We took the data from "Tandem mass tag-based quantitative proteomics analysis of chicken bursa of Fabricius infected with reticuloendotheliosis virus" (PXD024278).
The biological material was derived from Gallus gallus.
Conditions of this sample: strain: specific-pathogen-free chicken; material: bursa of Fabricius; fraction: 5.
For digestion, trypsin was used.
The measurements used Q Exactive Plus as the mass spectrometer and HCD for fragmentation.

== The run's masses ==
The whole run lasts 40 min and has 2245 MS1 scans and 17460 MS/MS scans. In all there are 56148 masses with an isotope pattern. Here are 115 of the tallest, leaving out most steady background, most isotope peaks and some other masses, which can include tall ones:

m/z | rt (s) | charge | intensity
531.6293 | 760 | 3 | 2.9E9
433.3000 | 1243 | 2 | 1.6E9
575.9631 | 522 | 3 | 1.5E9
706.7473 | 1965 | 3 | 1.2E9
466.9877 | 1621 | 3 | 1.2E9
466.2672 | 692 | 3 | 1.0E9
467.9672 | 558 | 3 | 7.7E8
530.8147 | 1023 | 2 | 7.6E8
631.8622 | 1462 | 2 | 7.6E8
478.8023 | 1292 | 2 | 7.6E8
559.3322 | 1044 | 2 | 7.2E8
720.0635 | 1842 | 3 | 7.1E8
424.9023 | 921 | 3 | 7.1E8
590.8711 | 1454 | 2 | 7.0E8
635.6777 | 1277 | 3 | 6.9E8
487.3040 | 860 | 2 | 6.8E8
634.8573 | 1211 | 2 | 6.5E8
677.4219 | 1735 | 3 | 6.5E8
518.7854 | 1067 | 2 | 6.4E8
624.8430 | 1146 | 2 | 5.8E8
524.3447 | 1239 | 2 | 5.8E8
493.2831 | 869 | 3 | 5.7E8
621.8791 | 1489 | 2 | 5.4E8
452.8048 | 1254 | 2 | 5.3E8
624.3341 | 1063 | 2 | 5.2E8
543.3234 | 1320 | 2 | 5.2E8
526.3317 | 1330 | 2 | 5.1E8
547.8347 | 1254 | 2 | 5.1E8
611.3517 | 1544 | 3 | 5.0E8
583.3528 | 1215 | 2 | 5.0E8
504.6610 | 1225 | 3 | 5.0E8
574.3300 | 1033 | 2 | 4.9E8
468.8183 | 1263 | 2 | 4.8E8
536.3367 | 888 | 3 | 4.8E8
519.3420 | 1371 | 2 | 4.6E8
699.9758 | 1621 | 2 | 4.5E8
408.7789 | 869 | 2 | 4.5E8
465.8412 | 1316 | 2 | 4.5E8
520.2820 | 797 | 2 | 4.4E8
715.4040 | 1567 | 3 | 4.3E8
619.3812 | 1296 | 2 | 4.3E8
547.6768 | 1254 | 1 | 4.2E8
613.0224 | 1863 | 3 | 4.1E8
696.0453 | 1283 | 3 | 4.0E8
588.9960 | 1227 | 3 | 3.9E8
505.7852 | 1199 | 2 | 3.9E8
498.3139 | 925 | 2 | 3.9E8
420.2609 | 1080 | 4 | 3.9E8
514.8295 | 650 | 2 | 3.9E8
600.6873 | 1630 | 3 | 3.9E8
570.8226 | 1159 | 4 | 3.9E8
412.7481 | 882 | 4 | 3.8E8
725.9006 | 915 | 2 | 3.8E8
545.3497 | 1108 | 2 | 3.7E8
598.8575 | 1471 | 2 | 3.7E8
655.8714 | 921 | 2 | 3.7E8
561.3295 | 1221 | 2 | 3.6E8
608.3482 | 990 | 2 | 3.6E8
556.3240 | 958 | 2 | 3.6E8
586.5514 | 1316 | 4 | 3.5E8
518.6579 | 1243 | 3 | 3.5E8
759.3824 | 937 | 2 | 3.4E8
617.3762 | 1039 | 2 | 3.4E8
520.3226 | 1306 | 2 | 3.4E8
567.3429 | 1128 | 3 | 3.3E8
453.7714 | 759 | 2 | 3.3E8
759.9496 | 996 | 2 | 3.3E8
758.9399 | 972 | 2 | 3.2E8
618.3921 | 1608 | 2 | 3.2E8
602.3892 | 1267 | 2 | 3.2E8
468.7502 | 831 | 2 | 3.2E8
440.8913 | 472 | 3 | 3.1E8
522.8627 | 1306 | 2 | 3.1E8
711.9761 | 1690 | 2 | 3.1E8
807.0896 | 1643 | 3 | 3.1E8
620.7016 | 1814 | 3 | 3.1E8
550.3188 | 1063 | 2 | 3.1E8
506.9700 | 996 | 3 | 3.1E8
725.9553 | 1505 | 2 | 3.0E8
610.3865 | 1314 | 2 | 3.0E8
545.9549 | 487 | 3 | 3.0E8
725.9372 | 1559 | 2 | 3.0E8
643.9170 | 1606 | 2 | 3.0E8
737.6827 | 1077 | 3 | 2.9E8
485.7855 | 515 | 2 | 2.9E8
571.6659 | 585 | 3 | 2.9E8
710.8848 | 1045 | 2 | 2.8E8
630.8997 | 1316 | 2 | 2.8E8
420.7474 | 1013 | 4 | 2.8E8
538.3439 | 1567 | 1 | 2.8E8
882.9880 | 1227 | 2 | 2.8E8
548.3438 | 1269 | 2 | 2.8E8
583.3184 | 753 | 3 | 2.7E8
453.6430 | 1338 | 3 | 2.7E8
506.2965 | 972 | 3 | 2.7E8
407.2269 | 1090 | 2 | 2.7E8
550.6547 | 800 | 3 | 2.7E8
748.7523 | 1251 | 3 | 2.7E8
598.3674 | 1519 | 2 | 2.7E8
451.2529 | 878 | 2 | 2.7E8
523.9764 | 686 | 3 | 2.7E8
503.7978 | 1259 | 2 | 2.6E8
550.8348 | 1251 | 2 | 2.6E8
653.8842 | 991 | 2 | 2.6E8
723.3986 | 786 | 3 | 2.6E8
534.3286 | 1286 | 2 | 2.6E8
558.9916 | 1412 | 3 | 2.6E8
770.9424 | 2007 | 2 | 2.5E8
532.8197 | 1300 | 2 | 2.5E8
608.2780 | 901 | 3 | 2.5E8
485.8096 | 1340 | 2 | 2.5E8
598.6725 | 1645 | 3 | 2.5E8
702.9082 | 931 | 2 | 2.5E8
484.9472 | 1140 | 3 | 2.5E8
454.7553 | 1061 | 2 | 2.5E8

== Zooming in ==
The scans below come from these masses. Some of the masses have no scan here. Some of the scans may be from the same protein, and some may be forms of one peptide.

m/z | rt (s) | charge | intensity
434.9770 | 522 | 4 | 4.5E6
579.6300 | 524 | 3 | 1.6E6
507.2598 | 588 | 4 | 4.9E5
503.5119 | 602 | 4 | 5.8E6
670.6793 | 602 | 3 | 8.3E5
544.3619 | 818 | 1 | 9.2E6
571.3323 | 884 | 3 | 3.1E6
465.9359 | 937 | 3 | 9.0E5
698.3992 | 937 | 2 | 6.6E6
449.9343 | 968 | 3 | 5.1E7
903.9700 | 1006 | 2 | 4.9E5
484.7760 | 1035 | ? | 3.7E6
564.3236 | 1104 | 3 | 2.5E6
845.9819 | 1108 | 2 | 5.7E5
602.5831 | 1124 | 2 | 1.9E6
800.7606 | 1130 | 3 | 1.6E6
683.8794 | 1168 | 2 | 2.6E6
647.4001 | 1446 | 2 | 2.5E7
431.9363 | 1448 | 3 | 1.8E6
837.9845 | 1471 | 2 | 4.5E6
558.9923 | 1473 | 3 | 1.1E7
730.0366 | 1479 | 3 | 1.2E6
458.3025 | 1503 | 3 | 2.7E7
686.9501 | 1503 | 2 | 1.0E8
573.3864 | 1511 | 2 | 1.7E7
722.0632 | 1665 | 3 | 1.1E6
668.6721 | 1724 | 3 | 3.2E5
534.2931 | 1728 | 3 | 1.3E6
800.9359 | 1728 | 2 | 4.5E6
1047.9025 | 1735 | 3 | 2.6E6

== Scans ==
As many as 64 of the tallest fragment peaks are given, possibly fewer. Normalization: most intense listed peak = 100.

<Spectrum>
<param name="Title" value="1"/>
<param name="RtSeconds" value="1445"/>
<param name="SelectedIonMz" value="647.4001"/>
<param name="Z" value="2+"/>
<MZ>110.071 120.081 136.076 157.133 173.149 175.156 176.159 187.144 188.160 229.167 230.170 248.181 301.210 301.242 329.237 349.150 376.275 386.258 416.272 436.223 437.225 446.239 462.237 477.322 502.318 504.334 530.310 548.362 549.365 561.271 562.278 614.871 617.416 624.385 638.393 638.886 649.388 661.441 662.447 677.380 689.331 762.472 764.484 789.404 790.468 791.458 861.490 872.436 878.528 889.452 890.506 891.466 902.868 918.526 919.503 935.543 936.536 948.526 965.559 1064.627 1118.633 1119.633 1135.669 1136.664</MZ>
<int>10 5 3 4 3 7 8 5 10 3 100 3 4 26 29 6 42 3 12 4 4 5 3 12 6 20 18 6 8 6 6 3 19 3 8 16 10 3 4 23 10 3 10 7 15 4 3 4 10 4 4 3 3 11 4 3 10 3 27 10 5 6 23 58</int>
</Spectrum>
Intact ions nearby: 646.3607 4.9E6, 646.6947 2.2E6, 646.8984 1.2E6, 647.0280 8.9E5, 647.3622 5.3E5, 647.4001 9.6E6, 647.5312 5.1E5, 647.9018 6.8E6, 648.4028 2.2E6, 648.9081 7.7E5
Best candidate: (+229.16)-VSNFLQK(+229.16), confident, 99%
Peaks accounted for:
ion	m/z
F immonium	120.081
whole tag	230.170
a1	301.242
b1	329.237
SNF internal	349.150
y1	376.275
b2	416.272
SNFL internal	462.237
a3	502.318
y2	504.334
b3	530.310
y3	617.416
precursor-H2O^2	638.393
precursor-NH3^2	638.886
a4	649.388
b4	677.380
a5	762.472
y4	764.484
b5	790.468
y5	878.528
b6	918.526
y6-NH3	948.526
y6	965.559

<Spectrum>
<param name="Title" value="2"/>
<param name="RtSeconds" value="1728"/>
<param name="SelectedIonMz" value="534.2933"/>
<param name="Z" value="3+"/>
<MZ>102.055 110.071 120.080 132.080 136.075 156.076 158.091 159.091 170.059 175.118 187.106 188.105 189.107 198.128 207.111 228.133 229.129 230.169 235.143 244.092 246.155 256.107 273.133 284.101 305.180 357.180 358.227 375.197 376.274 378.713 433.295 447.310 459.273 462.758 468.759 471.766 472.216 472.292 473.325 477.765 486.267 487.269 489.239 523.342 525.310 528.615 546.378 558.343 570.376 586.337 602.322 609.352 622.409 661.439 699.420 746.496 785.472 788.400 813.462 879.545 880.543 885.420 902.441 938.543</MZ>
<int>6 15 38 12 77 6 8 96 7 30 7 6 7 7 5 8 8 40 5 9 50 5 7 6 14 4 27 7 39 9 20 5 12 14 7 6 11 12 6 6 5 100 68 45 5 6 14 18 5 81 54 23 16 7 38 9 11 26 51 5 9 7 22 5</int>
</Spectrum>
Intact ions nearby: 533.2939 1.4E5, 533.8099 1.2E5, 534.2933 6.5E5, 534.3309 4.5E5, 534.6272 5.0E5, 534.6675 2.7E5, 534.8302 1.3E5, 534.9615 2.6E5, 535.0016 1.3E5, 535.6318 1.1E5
Best candidate: (+229.16)-QEVLNWLNEAR, confident, 99%
Peaks accounted for:
ion	m/z
E immonium	102.055
y1-NH3	158.091
W immonium	159.091
y1	175.118
LN internal	228.133
y2-NH3	229.129
whole tag	230.169
NE internal	244.092
y2	246.155
b1	358.227
y3	375.197
a2	459.273
y4-NH3	472.216
b2	487.269
y4	489.239
precursor-NH3^3	528.615
a3	558.343
b3	586.337
y5	602.322
b4	699.420
a5	785.472
y6	788.400
b5	813.462
y7-NH3	885.420
y7	902.441

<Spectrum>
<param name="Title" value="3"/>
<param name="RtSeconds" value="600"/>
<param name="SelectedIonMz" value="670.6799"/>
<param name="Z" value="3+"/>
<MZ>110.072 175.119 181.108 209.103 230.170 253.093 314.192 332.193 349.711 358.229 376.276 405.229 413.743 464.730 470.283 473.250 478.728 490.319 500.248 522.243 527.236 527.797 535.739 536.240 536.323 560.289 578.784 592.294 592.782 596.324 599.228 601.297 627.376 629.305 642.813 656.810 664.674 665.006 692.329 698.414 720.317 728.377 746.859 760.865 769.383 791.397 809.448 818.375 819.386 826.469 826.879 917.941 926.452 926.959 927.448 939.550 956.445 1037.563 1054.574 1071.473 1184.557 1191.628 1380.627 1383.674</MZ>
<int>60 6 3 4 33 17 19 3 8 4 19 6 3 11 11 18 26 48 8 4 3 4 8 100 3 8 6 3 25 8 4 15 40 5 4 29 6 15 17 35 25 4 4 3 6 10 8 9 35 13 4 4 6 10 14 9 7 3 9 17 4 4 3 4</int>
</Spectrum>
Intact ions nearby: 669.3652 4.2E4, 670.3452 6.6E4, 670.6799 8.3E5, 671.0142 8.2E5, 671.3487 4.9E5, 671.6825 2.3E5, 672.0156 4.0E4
Best candidate: (+229.16)-QDSC(+57.02)VHDLQAHNK(+229.16), confident, 99%
Peaks accounted for:
ion	m/z
H immonium	110.072
AH-CO internal	181.108
AH internal	209.103
whole tag	230.170
HD internal	253.093
y3^2	314.192
y4^2	349.711
b1	358.229
y1	376.276
y5-NH3^2	405.229
y5^2	413.743
y6^2	470.283
b2	473.250
b6^2	478.728
y2	490.319
b7-H2O^2	527.236
y7^2	527.797
b7^2	536.240
b3	560.289
b8^2	592.782
y8^2	596.324
y3	627.376
b9^2	656.810
precursor-H2O^3	664.674
precursor-NH3^3	665.006
b10^2	692.329
y4	698.414
b4	720.317
b11^2	760.865
y11^2	769.383
y5-NH3	809.448
b5	819.386
y5	826.469
y6	939.550
b6	956.445
y7-NH3	1037.563
y7	1054.574
b7	1071.473
b8	1184.557

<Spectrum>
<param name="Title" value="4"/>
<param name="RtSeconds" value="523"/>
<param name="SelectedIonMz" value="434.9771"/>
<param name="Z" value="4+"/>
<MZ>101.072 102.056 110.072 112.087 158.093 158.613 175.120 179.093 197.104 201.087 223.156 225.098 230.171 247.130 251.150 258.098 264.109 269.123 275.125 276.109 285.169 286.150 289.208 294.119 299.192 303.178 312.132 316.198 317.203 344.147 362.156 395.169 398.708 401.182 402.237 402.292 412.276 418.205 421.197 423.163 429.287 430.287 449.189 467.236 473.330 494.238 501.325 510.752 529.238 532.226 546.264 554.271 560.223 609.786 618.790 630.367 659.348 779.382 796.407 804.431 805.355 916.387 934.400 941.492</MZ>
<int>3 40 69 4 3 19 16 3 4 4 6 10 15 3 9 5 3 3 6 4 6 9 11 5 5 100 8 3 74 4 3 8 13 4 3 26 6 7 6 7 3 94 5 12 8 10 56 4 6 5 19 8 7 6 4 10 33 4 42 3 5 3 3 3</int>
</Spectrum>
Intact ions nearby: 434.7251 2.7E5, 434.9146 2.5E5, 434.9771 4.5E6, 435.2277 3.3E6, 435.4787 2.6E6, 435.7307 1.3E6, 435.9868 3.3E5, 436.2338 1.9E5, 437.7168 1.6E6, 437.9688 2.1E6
Best candidate: (+229.16)-SLAESSHHLQDQR, confident, 99%
Peaks accounted for:
ion	m/z
Q immonium	101.072
E immonium	102.056
H immonium	110.072
R-NH3 immonium	112.087
y1-NH3	158.093
y1	175.120
SH-CO internal	197.104
AE internal	201.087
HL-CO internal	223.156
SH internal	225.098
whole tag	230.171
HH-CO internal	247.130
HL internal	251.150
HH internal	275.125
y2-H2O	285.169
y2-NH3	286.150
a1	289.208
SSH-H2O internal	294.119
y2	303.178
SSH internal	312.132
b1	317.203
SHH-H2O internal	344.147
SHH internal	362.156
y6^2	398.708
y3-NH3	401.182
a2	402.292
b2-H2O	412.276
y3	418.205
b2	430.287
SSHH internal	449.189
y7^2	467.236
a3	473.330
HLQD internal	494.238
b3	501.325
y8^2	510.752
y4-NH3	529.238
y4	546.264
y9^2	554.271
y10-H2O^2	609.786
y10^2	618.790
b4	630.367
y5	659.348
y6-NH3	779.382
y6	796.407
b6	804.431
b7	941.492

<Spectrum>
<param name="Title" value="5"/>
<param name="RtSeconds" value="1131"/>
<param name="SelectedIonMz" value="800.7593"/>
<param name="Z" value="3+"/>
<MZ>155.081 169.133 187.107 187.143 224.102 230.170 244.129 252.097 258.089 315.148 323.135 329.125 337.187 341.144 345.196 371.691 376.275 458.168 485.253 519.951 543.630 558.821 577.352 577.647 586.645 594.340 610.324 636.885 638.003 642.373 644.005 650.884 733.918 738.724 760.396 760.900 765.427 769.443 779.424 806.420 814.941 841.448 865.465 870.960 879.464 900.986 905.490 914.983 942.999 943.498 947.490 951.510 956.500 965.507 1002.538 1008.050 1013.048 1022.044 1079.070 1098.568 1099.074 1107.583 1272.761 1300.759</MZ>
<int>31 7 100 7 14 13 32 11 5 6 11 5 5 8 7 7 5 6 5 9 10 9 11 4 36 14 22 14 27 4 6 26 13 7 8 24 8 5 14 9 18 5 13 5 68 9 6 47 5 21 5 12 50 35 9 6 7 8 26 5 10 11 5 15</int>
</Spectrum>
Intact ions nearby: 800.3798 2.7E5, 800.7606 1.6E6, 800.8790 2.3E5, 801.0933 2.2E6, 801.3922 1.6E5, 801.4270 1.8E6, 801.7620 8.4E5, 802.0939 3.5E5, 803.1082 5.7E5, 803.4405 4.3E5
Best candidate: (+229.16)-DRK(+229.16)EEALPC(+57.02)AEATLNGPA, confident, 99%
Peaks accounted for:
ion	m/z
GP internal	155.081
y2	187.107
whole tag	230.170
y3	244.129
PC(+57.02) internal	258.089
PC(+57.02)A internal	329.125
y4-NH3	341.144
b1	345.196
PC(+57.02)AE internal	458.168
b5^2	558.821
b6^2	594.340
b7-NH3^2	642.373
b7^2	650.884
b9^2	779.424
b10^2	814.941
b11^2	879.464
b12^2	914.983
b13-H2O^2	956.500
b13^2	965.507
b14-H2O^2	1013.048
b14^2	1022.044
b15^2	1079.070
b16-H2O^2	1098.568
b16-NH3^2	1099.074
b16^2	1107.583
a7	1272.761
b7	1300.759

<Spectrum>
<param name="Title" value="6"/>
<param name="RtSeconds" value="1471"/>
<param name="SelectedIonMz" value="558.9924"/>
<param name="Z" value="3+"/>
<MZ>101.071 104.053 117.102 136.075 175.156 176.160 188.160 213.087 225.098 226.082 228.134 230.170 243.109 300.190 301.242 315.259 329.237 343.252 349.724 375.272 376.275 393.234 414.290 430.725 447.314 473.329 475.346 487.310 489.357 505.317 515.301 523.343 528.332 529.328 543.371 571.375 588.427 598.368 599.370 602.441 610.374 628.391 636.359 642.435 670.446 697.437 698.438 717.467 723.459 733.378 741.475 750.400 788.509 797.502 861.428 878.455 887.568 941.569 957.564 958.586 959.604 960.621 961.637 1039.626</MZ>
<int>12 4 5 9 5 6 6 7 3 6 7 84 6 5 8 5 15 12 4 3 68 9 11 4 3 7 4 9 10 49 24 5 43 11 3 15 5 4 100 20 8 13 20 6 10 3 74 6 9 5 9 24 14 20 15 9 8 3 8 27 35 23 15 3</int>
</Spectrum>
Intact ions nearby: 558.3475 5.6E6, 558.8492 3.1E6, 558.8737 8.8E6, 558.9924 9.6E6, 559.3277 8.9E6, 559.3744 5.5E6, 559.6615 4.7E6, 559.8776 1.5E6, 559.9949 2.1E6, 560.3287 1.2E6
Best candidate: (+229.16)-IANAVVQNMEK(+229.16), confident, 99%
Peaks accounted for:
ion	m/z
Q immonium	101.071
M immonium	104.053
VQ internal	228.134
whole tag	230.170
QN internal	243.109
a1	315.259
b1	343.252
y1	376.275
b2	414.290
y5-H2O^2	430.725
y2-H2O	487.310
y2	505.317
b3	528.332
a4	571.375
b4	599.370
y3	636.359
a5	670.446
b5	698.438
y4-NH3	733.378
y4	750.400
b6	797.502
y5-NH3	861.428
y5	878.455

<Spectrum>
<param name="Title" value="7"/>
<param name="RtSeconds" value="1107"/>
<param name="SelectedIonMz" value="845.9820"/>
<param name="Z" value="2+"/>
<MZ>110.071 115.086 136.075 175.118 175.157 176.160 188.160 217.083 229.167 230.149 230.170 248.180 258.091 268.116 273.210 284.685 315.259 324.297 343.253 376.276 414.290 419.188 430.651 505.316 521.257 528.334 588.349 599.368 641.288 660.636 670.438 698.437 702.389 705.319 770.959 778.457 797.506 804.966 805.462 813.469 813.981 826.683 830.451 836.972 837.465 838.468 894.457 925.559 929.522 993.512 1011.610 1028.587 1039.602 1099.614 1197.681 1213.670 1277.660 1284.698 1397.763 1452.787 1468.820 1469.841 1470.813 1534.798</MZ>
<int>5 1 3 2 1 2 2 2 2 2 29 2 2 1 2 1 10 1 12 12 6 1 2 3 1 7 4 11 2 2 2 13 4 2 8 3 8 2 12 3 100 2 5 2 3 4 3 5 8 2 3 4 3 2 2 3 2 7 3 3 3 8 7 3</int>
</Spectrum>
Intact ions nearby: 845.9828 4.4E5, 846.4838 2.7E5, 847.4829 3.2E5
Relative to scan 6, this peptide measures about 15.99 Da heavier. Shared peaks include that scan's b1, b2, b3, b4, b5, b6, y1 and y2. Shifted by that mass: scan 6's y5 to 894.457.
Best candidate: (+229.16)-IANAVVQNM(+15.99)EK(+229.16), confident, 99%
Peaks accounted for:
ion	m/z
whole tag	230.170
a1	315.259
b1	343.253
y1	376.276
b2	414.290
y2	505.316
b3	528.334
y3-CH4SO	588.349
b4	599.368
a5	670.438
b5	698.437
b6	797.506
precursor-CH4SO^2	813.981
y5-CH4SO	830.451
precursor-H2O^2	836.972
precursor-NH3^2	837.465
y5	894.457
b7	925.559
y6-CH4SO	929.522
y6	993.512
a8	1011.610
y7-CH4SO	1028.587
b8	1039.602
y9-CH4SO	1213.670
y9	1277.660
y10-CH4SO	1284.698

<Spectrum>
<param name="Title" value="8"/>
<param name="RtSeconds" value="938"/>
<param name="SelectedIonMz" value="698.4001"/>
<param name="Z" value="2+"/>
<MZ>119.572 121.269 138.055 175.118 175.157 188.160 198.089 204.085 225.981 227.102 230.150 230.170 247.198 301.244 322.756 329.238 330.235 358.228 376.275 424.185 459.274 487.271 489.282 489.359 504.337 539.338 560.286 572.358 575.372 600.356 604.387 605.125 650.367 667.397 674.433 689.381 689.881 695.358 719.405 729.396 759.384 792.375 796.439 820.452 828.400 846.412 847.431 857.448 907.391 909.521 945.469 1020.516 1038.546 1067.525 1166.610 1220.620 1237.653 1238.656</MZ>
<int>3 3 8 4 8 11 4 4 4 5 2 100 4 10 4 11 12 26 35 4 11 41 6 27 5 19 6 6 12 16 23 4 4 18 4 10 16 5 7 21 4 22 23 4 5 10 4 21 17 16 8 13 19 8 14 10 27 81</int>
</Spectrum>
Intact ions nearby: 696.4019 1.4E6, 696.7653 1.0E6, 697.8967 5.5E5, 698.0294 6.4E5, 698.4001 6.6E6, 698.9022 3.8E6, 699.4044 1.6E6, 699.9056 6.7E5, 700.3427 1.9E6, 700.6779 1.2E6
Best candidate: (+229.16)-QEIEQYK(+229.16), confident, 99%
Peaks accounted for:
ion	m/z
whole tag	230.170
a1	330.235
b1	358.228
y1	376.275
a2	459.274
b2	487.271
y2	539.338
a3	572.358
b3	600.356
y3-NH3	650.367
y3	667.397
precursor-NH3^2	689.881
b4	729.396
y4	796.439
b5	857.448
y5	909.521
b6	1020.516
Probable second peptide in the scan: (+229.16)-NTDQASMPENTVAQK(+229.16) (3+), giving y2 504.337, b3 560.286, y3 575.372, b5 759.384, b6 846.412

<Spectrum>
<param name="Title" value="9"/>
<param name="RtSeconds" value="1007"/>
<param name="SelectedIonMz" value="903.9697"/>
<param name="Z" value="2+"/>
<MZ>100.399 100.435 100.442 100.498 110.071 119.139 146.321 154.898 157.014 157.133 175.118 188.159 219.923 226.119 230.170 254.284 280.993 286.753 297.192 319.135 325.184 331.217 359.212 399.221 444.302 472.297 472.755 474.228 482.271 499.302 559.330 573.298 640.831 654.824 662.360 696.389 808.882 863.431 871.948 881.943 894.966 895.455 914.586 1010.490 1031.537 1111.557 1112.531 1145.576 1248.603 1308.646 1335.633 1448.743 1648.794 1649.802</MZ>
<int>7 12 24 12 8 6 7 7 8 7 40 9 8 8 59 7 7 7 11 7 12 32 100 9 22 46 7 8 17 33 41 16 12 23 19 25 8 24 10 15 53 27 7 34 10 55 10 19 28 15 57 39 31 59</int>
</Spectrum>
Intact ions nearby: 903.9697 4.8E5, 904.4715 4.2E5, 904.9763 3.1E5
Best candidate: (+229.16)-EISHTFSNYPAGVR, confident, 99%
Peaks accounted for:
ion	m/z
H immonium	110.071
y1	175.118
PAG internal	226.119
whole tag	230.170
PAGV internal	325.184
a1	331.217
b1	359.212
a2	444.302
b2	472.297
y5-NH3	482.271
y5	499.302
b3	559.330
b8^2	573.298
b9^2	654.824
y6	662.360
b4	696.389
y8	863.431
precursor-H2O^2	894.966
precursor-NH3^2	895.455
y9	1010.490
b7	1031.537
y10	1111.557
b8	1145.576
y11	1248.603
b9	1308.646
y12	1335.633
y13	1448.743

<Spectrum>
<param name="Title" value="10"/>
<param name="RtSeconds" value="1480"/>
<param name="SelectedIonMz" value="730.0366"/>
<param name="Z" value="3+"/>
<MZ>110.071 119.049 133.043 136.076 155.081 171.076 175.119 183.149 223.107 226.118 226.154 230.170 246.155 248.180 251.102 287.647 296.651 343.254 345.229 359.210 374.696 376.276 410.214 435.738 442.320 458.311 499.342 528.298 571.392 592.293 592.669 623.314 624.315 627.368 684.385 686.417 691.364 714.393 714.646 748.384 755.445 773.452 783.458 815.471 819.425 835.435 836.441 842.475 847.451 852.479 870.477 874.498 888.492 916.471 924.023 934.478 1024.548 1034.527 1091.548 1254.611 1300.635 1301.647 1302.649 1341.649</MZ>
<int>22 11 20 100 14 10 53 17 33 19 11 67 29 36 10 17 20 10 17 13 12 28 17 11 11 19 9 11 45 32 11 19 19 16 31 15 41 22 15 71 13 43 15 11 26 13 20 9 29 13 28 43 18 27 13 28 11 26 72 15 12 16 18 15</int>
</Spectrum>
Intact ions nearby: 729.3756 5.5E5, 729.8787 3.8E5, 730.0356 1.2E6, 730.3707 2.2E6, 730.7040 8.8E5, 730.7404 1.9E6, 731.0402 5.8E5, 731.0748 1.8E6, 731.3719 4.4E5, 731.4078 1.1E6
Best candidate: (+229.16)-M(+15.99)NTVGVSYGC(+57.02)TSDLLVAR, confident, 99%
Peaks accounted for:
ion	m/z
C(cam) immonium	133.043
Y immonium	136.076
y1	175.119
SY-CO internal	223.107
whole tag	230.170
y2	246.155
SY internal	251.102
y4	458.311
b3-CH4SO	528.298
y5	571.392
b3	592.293
b4-CH4SO	627.368
b5-CH4SO	684.385
y6	686.417
b4	691.364
b5	748.384
y7-H2O	755.445
y7	773.452
b6-CH4SO	783.458
b6	847.451
y8	874.498
b7-H2O	916.471
b7	934.478
y9	1034.527
y10	1091.548
y11	1254.611
y12	1341.649

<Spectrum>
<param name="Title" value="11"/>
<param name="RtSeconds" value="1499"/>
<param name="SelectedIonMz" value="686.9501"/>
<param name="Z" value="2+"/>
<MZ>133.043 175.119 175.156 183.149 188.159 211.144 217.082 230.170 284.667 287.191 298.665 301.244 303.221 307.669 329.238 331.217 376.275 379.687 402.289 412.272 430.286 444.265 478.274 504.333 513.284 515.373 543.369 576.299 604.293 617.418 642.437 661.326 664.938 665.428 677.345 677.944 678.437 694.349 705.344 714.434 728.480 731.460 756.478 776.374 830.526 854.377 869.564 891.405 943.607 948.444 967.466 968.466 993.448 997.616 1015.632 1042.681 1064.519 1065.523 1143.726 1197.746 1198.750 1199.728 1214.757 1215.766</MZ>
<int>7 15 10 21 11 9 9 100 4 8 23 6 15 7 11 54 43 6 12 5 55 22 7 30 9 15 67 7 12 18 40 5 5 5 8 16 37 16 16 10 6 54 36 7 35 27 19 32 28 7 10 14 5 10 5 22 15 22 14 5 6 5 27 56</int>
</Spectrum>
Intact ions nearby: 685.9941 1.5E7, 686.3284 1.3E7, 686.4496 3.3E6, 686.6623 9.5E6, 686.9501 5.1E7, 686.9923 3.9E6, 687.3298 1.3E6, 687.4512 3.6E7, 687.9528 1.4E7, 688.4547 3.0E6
Best candidate: (+229.16)-TVLVNLQK(+229.16), confident, 99%
Peaks accounted for:
ion	m/z
whole tag	230.170
a1	303.221
b1	331.217
y1	376.275
a2	402.289
b2-H2O	412.272
b2	430.286
y2	504.333
a3	515.373
b3	543.369
y3	617.418
b4	642.437
precursor-H2O^2	677.944
precursor-NH3^2	678.437
y4-NH3	714.434
a5	728.480
y4	731.460
b5	756.478
y5	830.526
b6	869.564
y6	943.607
b7	997.616
y7	1042.681

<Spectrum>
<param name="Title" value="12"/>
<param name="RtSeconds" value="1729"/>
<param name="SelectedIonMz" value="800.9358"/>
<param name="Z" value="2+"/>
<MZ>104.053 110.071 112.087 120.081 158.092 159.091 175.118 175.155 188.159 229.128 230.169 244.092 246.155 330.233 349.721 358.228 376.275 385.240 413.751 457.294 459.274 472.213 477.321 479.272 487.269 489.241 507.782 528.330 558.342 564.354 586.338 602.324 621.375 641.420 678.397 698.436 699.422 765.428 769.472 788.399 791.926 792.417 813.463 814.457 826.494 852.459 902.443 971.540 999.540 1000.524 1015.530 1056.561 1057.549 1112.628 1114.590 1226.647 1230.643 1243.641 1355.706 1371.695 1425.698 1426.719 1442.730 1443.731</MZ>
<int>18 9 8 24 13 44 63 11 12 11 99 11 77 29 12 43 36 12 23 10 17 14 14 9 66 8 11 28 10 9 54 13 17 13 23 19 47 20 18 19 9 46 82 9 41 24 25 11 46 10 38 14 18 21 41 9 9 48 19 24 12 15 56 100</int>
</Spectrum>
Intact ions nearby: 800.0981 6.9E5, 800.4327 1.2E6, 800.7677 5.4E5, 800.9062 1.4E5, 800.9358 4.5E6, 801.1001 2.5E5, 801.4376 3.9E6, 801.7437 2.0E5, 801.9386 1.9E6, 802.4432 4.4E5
The same neutral mass as scan 2, at another charge and at about the same time. Recurring here: scan 2's b4, b5, y1, y2, y4, y5, y6 and y7.
Best candidate: (+229.16)-QEVLNWLNEAR, confident, 99%
Peaks accounted for:
ion	m/z
R-NH3 immonium	112.087
y1-NH3	158.092
W immonium	159.091
y1	175.118
y2-NH3	229.128
whole tag	230.169
NE internal	244.092
y2	246.155
a1	330.233
b1	358.228
a2	459.274
y4-NH3	472.213
b2	487.269
y4	489.241
a3	558.342
b3	586.338
y5	602.324
b4	699.422
y6	788.399
precursor-H2O^2	791.926
precursor-NH3^2	792.417
b5	813.463
y7	902.443
a6	971.540
b6	999.540
y8	1015.530
b7	1112.628
y9	1114.590
y10	1243.641
b9	1355.706

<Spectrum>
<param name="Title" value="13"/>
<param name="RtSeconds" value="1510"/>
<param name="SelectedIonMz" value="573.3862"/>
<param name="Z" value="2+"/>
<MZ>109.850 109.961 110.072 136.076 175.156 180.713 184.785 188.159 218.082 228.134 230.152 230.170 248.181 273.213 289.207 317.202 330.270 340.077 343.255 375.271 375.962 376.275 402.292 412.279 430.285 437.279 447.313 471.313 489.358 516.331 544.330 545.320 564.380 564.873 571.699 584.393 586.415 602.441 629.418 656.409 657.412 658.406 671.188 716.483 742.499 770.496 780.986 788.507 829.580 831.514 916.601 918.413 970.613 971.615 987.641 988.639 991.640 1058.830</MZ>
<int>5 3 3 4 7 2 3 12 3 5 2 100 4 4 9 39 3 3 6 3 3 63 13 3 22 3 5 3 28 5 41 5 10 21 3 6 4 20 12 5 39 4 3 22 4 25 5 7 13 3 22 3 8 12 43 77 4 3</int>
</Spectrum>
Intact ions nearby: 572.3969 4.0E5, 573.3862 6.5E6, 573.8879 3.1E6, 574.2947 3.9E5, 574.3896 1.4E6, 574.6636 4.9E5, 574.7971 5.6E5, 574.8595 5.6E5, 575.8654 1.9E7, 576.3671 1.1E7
Best candidate: unidentified

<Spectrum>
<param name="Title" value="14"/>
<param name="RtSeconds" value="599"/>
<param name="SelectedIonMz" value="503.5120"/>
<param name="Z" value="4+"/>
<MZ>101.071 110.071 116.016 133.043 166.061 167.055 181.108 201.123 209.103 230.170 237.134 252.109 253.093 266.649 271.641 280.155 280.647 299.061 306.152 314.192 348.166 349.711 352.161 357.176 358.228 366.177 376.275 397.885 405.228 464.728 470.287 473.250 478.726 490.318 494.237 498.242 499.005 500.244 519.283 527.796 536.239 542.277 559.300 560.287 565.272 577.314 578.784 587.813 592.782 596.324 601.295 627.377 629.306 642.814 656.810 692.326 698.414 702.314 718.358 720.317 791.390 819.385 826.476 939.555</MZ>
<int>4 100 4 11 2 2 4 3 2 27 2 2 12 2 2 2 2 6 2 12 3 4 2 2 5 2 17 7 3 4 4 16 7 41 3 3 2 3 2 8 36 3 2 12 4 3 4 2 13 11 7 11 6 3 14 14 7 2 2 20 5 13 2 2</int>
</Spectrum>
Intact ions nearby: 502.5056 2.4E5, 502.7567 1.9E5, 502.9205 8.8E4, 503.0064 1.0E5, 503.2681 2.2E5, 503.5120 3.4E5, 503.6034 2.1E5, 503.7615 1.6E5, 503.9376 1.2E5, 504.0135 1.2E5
Best candidate: (+229.16)-QDSC(+57.02)VHDLQAHNK(+229.16) as its M+1 isotope, confident, 99%
Peaks accounted for:
ion	m/z
Q immonium	101.071
H immonium	110.071
C(cam) immonium	133.043
AH-CO internal	181.108
AH internal	209.103
whole tag	230.170
VH internal	237.134
HN internal	252.109
HD internal	253.093
y3^2	314.192
y4^2	349.711
VHD internal	352.161
DLQ internal	357.176
b1	358.228
HDL internal	366.177
y1	376.275
y8^3	397.885
y5-NH3^2	405.228
y6^2	470.287
b6^2	478.726
y2	490.318
HDLQ internal	494.237
precursor-NH3^4	499.005
y7-NH3^2	519.283
y7^2	527.796
b7^2	536.239
b3-H2O	542.277
b3	560.287
y8-NH3^2	587.813
b8^2	592.782
y8^2	596.324
y3	627.377
b9^2	656.810
b10^2	692.326
y4	698.414
b4	720.317
a5	791.390
b5	819.385
y5	826.476
y6	939.555

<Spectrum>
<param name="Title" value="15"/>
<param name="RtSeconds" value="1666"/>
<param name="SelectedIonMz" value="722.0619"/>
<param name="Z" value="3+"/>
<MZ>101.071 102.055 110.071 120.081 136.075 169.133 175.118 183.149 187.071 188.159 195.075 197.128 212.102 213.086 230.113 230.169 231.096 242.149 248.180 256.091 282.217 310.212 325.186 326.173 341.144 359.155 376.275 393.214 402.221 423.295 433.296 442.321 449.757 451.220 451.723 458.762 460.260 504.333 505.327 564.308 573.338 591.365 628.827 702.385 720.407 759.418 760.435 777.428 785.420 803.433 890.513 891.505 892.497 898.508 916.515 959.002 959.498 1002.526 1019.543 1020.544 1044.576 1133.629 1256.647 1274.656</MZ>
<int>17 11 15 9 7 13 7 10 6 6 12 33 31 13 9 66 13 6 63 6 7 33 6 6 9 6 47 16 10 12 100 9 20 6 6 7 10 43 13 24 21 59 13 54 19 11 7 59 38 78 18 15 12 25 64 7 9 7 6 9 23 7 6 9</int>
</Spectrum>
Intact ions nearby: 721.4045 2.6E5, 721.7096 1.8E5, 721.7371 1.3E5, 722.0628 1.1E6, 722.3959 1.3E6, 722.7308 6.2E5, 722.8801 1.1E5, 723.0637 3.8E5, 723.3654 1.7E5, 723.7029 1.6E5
Best candidate: (+229.16)-ETLETIQTELGESAGK(+229.16), confident, 99%
Peaks accounted for:
ion	m/z
Q immonium	101.071
E immonium	102.055
GE internal	187.071
QT-H2O internal	212.102
ET-H2O internal	213.086
QT internal	230.113
whole tag	230.169
ET internal	231.096
IQ internal	242.149
QTE-H2O internal	341.144
QTE internal	359.155
y1	376.275
y2	433.296
b2	460.260
y3	504.333
b3	573.338
y4	591.365
b4	702.385
y5	720.407
y6-H2O	759.418
y6	777.428
b5-H2O	785.420
b5	803.433
y7	890.513
b6-H2O	898.508
b6	916.515
y8-NH3	1002.526
b7	1044.576
b9-H2O	1256.647
b9	1274.656

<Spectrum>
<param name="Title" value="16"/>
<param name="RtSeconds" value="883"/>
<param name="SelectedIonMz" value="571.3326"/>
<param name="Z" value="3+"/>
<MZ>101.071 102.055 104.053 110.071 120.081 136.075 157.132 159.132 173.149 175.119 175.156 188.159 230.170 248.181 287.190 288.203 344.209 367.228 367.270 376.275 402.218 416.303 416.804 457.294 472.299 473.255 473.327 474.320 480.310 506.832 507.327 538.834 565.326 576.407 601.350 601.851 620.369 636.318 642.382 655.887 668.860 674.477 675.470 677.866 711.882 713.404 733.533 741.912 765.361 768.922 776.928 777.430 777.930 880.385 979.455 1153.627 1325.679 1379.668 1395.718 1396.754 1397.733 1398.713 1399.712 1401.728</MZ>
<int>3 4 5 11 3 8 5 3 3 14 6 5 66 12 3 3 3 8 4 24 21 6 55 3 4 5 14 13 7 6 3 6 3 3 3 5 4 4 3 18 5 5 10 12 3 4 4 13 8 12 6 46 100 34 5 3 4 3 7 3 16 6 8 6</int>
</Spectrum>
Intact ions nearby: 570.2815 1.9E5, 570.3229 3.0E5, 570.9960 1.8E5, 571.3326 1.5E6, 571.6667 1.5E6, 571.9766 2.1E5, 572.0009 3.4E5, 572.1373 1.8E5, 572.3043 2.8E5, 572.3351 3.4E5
Best candidate: (+229.16)-GDAYEDVK(+229.16)K(+229.16), confident, 99%
Peaks accounted for:
ion	m/z
E immonium	102.055
Y immonium	136.075
whole tag	230.170
b1	287.190
y2^2	367.270
y1	376.275
b2	402.218
y3^2	416.804
b3	473.255
y4^2	474.320
y5^2	538.834
precursor-H2O^3	565.326
y6^2	620.369
b4	636.318
y7^2	655.887
b8^2	668.860
y8^2	713.404
y2	733.533
b5	765.361
b6	880.385
b7	979.455

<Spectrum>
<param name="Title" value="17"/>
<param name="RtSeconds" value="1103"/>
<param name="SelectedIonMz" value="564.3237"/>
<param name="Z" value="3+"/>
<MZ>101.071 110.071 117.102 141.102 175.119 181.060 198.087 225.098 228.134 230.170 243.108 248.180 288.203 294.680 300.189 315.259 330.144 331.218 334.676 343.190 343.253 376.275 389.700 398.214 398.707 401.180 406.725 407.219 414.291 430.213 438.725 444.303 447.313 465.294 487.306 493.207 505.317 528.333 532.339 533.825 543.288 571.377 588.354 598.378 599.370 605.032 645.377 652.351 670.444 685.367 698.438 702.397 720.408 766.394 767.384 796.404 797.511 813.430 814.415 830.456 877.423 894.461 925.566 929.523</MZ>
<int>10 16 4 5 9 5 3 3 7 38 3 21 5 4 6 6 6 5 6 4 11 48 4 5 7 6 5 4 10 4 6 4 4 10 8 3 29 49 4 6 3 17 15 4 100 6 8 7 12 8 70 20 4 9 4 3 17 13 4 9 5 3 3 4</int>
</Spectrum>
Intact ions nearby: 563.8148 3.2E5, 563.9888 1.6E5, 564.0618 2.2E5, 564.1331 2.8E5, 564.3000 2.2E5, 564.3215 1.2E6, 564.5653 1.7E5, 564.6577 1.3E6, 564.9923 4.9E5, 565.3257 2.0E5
Same neutral mass as scan 7, in a different charge state and at about the same time. Recurring here: that scan's b3, b4, b5, b6, b7, y1, y2 and y5.
Best candidate: (+229.16)-IANAVVQNM(+15.99)EK(+229.16), confident, 99%
Peaks accounted for:
ion	m/z
Q immonium	101.071
VQ internal	228.134
whole tag	230.170
QN internal	243.108
a1	315.259
b1	343.253
y1	376.275
b2	414.291
y5-H2O^2	438.725
y2-H2O	487.306
y2	505.317
b3	528.333
a4	571.377
y3-CH4SO	588.354
b4	599.370
y3	652.351
a5	670.444
b5	698.438
y4-CH4SO	702.397
y4	766.394
b6	797.511
y5-CH4SO	830.456
y5-NH3	877.423
y5	894.461
b7	925.566
y6-CH4SO	929.523

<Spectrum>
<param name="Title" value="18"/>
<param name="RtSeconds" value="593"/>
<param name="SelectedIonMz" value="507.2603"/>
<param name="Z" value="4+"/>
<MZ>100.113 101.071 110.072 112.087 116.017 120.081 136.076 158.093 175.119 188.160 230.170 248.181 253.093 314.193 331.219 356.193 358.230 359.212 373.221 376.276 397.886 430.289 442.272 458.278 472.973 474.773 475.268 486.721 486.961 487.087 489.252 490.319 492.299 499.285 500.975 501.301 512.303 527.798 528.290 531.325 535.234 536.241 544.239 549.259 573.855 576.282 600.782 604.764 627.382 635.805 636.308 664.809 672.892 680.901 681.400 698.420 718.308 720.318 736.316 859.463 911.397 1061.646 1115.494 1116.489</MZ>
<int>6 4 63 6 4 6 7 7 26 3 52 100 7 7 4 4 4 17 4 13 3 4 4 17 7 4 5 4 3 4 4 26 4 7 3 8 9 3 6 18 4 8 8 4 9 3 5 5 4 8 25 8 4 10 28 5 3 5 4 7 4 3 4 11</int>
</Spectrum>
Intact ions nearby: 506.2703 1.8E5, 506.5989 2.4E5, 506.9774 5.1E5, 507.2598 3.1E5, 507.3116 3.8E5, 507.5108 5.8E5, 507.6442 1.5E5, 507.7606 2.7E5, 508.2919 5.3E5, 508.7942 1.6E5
Best candidate: none found

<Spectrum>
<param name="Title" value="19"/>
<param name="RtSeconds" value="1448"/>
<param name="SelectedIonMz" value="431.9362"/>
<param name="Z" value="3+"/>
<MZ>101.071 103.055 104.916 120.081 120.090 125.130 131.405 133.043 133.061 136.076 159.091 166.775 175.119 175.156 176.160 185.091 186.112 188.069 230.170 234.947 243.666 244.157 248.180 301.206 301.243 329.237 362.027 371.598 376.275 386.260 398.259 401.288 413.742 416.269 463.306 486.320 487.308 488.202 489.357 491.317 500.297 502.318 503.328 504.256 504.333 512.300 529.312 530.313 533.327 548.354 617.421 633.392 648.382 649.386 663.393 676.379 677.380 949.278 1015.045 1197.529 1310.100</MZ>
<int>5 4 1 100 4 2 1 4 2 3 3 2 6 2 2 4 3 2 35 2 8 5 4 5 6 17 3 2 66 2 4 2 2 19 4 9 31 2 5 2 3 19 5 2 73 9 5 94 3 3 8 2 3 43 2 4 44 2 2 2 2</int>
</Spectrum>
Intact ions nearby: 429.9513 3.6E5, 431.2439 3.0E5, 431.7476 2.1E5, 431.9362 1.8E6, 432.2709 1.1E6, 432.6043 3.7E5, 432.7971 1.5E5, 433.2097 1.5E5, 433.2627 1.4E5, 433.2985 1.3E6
Same neutral mass as scan 1, in a different charge state and at about the same time. The peaks in common include scan 1's b1, b2, b3, b4, y1, y2 and y3.
Best candidate: (+229.16)-VSNFLQK(+229.16), confident, 98%
Peaks accounted for:
ion	m/z
Q immonium	101.071
F immonium	120.081
whole tag	230.170
y2-NH3^2	244.157
a1	301.243
b1	329.237
y1	376.275
b2-H2O	398.259
b2	416.269
y2-H2O	486.320
y2-NH3	487.308
a3	502.318
y2	504.333
b3-H2O	512.300
b3	530.313
y3	617.421
a4	649.386
b4	677.380

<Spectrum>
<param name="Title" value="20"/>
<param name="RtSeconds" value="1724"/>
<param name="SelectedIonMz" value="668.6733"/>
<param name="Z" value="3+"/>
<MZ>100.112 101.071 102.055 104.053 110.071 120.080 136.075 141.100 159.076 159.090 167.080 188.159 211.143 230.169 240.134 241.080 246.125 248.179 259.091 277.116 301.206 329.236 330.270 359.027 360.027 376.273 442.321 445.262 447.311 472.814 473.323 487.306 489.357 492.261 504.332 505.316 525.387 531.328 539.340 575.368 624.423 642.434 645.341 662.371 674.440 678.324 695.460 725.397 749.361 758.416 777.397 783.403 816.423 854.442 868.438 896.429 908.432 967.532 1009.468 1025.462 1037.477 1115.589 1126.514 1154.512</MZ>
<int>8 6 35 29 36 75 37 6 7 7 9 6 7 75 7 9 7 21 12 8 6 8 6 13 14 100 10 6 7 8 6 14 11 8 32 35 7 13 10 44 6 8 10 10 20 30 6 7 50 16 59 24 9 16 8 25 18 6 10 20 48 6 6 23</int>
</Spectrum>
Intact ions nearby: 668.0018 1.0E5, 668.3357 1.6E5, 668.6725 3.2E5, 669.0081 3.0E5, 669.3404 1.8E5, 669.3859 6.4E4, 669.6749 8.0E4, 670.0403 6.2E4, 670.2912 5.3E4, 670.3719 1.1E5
Best candidate: (+229.16)-STLMDMEIADYEK(+229.16), confident, 99%
Peaks accounted for:
ion	m/z
E immonium	102.055
M immonium	104.053
Y immonium	136.075
whole tag	230.169
y1	376.273
y2-H2O	487.306
y2	505.316
b3	531.328
b4	662.371
b5	777.397
y4	783.403
y5	854.442
b6	908.432
y6	967.532
b7	1037.477

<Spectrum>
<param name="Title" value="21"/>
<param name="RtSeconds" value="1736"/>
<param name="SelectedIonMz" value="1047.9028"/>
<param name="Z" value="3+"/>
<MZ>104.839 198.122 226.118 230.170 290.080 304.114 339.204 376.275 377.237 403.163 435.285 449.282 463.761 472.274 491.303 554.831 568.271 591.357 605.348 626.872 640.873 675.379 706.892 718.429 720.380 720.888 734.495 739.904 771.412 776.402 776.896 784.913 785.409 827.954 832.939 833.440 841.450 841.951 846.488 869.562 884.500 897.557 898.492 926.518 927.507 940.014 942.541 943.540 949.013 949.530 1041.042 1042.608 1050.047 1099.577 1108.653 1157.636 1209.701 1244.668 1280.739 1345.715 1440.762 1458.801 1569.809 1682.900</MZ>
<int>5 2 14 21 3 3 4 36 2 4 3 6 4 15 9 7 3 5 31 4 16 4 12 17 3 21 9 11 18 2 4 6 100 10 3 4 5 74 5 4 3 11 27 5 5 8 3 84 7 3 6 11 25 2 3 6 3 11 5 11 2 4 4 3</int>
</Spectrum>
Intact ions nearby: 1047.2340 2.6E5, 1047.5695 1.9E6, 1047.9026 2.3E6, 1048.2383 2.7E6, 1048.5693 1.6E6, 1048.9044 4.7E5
Best candidate: (+229.16)-FK(+229.16)YPNTAC(+57.02)ELLTSDVPQINDK(+229.16) as its M+1 isotope, confident, 99%
Peaks accounted for:
ion	m/z
PQ-CO internal	198.122
PQ internal	226.118
whole tag	230.170
C(+57.02)E internal	290.080
TSD internal	304.114
PQI internal	339.204
y1	376.275
b1	377.237
C(+57.02)EL internal	403.163
b3^2	449.282
y6-NH3^2	463.761
y6^2	472.274
y2	491.303
b5^2	554.831
PQIND internal	568.271
y3	605.348
b7^2	640.873
y4	718.429
b8^2	720.888
b2	734.495
b9-H2O^2	776.402
b9-NH3^2	776.896
b9^2	785.409
b10-H2O^2	832.939
b10-NH3^2	833.440
b10^2	841.951
y5	846.488
a3	869.562
b3	897.557
b11^2	898.492
y6-NH3	926.518
b12-H2O^2	940.014
y6	943.540
b12^2	949.013
b14-H2O^2	1041.042
y7	1042.608
b14^2	1050.047
b15^2	1099.577
b5	1108.653
y8	1157.636
b6	1209.701
y9	1244.668
b7	1280.739
y10	1345.715
b8	1440.762
y11	1458.801
b9	1569.809
b10	1682.900

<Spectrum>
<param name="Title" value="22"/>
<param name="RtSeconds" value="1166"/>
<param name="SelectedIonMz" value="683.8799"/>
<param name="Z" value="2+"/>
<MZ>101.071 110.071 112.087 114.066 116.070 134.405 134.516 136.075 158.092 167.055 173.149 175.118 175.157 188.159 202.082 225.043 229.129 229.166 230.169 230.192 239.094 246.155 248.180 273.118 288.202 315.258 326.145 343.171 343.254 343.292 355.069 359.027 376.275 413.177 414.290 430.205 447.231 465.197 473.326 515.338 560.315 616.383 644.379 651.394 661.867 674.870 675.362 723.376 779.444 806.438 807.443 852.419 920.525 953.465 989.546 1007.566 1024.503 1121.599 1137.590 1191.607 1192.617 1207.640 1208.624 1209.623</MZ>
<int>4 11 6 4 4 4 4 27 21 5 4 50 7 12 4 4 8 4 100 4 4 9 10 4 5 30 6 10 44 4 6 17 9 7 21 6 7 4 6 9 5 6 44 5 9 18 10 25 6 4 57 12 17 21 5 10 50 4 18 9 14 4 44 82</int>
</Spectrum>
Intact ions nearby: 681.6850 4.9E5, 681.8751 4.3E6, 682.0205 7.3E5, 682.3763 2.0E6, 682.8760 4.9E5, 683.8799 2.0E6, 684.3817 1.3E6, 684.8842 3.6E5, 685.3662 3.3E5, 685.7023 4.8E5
Best candidate: (+229.16)-LATEYISNAR, confident, 99%
Peaks accounted for:
ion	m/z
R-NH3 immonium	112.087
Y immonium	136.075
y1-NH3	158.092
y1	175.118
SN internal	202.082
y2-NH3	229.129
whole tag	230.169
y2	246.155
SNA internal	273.118
a1	315.258
y3-NH3	343.171
b1	343.254
b2	414.290
y4-NH3	430.205
y4	447.231
ATEY internal	465.197
b3	515.338
y5	560.315
a4	616.383
b4	644.379
precursor-H2O^2	674.870
precursor-NH3^2	675.362
y6	723.376
a5	779.444
b5	807.443
y7	852.419
b6	920.525
y8	953.465
b7-H2O	989.546
b7	1007.566
y9	1024.503
b8	1121.599

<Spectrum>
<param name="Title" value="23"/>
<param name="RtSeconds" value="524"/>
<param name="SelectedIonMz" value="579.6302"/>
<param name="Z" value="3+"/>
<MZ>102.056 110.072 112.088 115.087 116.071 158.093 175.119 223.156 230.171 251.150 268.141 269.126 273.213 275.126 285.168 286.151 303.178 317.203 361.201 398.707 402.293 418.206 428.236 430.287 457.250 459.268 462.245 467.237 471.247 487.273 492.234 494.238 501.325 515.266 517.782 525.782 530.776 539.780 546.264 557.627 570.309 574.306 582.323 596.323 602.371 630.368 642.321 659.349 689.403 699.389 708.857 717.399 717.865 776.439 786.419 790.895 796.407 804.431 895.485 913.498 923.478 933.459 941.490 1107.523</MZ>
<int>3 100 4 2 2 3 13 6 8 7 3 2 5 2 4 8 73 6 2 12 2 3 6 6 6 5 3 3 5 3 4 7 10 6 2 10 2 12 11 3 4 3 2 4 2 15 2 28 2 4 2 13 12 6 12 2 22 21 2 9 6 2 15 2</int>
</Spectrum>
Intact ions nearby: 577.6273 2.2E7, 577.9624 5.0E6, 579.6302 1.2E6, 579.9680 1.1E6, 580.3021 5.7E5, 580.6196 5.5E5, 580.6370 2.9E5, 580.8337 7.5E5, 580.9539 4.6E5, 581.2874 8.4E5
The same neutral mass as scan 4, at another charge and at about the same time. Recurring here: that scan's y1, y2, y3, y4, y5, y6, y6^2 and y7^2.
Best candidate: (+229.16)-SLAESSHHLQDQR, fairly confident, 90%
Peaks accounted for:
ion	m/z
E immonium	102.056
H immonium	110.072
R-NH3 immonium	112.088
y1-NH3	158.093
y1	175.119
HL-CO internal	223.156
whole tag	230.171
HL internal	251.150
HH internal	275.126
y2-H2O	285.168
y2-NH3	286.151
y2	303.178
b1	317.203
y6^2	398.707
a2	402.293
y3	418.206
b2	430.287
b7-H2O^2	462.245
y7^2	467.237
b7^2	471.247
HLQD internal	494.238
b3	501.325
b8-H2O^2	530.776
b8^2	539.780
y4	546.264
b9^2	596.323
a4	602.371
b4	630.368
y5-NH3	642.321
y5	659.349
a5	689.403
b5-H2O	699.389
b11-H2O^2	708.857
b5	717.399
b11^2	717.865
a6	776.439
b6-H2O	786.419
y6	796.407
b6	804.431
a7	913.498
b7-H2O	923.478
y7	933.459
b7	941.490
y9	1107.523

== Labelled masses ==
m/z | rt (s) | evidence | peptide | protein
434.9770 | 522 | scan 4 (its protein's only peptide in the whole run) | (+229.16)-SLAESSHHLQDQR | PKP3 (rests on one peptide)
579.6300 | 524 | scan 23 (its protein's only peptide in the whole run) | (+229.16)-SLAESSHHLQDQR | PKP3 (rests on one peptide)
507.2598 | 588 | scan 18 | unknown | -
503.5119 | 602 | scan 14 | (+229.16)-QDSC(+57.02)VHDLQAHNK(+229.16) as its M+1 isotope | TBL1XR1
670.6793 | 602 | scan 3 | (+229.16)-QDSC(+57.02)VHDLQAHNK(+229.16) | TBL1XR1
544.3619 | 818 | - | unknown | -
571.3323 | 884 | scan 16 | (+229.16)-GDAYEDVK(+229.16)K(+229.16) | RETSAT
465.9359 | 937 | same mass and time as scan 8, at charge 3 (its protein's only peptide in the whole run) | (+229.16)-QEIEQYK(+229.16) | IFI35 (rests on one peptide)
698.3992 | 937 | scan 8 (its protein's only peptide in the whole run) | (+229.16)-QEIEQYK(+229.16) | IFI35 (rests on one peptide)
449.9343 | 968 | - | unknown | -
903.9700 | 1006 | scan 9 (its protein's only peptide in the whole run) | (+229.16)-EISHTFSNYPAGVR | F-box protein 44 (A0A8V0ZH27) (rests on one peptide)
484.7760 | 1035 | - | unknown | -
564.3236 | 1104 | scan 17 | (+229.16)-IANAVVQNM(+15.99)EK(+229.16) | PPP6R2
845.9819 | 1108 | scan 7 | (+229.16)-IANAVVQNM(+15.99)EK(+229.16) | PPP6R2
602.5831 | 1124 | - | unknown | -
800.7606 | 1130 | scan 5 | (+229.16)-DRK(+229.16)EEALPC(+57.02)AEATLNGPA | PPP6R2
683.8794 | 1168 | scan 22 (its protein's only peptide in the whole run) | (+229.16)-LATEYISNAR | ING4 (rests on one peptide)
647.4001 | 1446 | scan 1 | (+229.16)-VSNFLQK(+229.16) | LAMA5
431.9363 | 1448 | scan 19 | (+229.16)-VSNFLQK(+229.16) | LAMA5
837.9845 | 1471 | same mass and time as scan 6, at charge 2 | (+229.16)-IANAVVQNMEK(+229.16) | PPP6R2
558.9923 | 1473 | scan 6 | (+229.16)-IANAVVQNMEK(+229.16) | PPP6R2
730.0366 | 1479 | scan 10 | (+229.16)-M(+15.99)NTVGVSYGC(+57.02)TSDLLVAR | LAMA5
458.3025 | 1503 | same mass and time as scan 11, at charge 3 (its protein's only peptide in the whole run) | (+229.16)-TVLVNLQK(+229.16) | CTSC (rests on one peptide)
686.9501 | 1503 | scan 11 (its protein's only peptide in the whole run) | (+229.16)-TVLVNLQK(+229.16) | CTSC (rests on one peptide)
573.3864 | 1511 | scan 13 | unknown | -
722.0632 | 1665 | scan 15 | (+229.16)-ETLETIQTELGESAGK(+229.16) | GCC2
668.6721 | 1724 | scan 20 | (+229.16)-STLMDMEIADYEK(+229.16) | GCC2
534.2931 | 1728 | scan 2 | (+229.16)-QEVLNWLNEAR | PPP6R2
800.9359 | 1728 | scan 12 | (+229.16)-QEVLNWLNEAR | PPP6R2
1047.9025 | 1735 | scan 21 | (+229.16)-FK(+229.16)YPNTAC(+57.02)ELLTSDVPQINDK(+229.16) as its M+1 isotope | PPP6R2

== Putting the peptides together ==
- Scans 1, 10 and 19: 2 peptides of Laminin subunit alpha-5 (LAMA5, A0A8V0ZTP1). These scans cover residues 2431-2437 and 3100-3117 of its 3689 residues.
- Scans 2, 5, 6, 7, 12, 17 and 21: 4 peptides of Protein phosphatase 6 regulatory subunit 2 (PPP6R2, A0A8V0XL34). These scans cover residues 75-95, 180-190, 481-491 and 920-937 of its 937 residues.
- Scans 15 and 20: 2 peptides of GRIP and coiled-coil domain containing 2 (GCC2, A0A8V0YKB0). These scans cover residues 493-508 and 1164-1176 of its 1720 residues.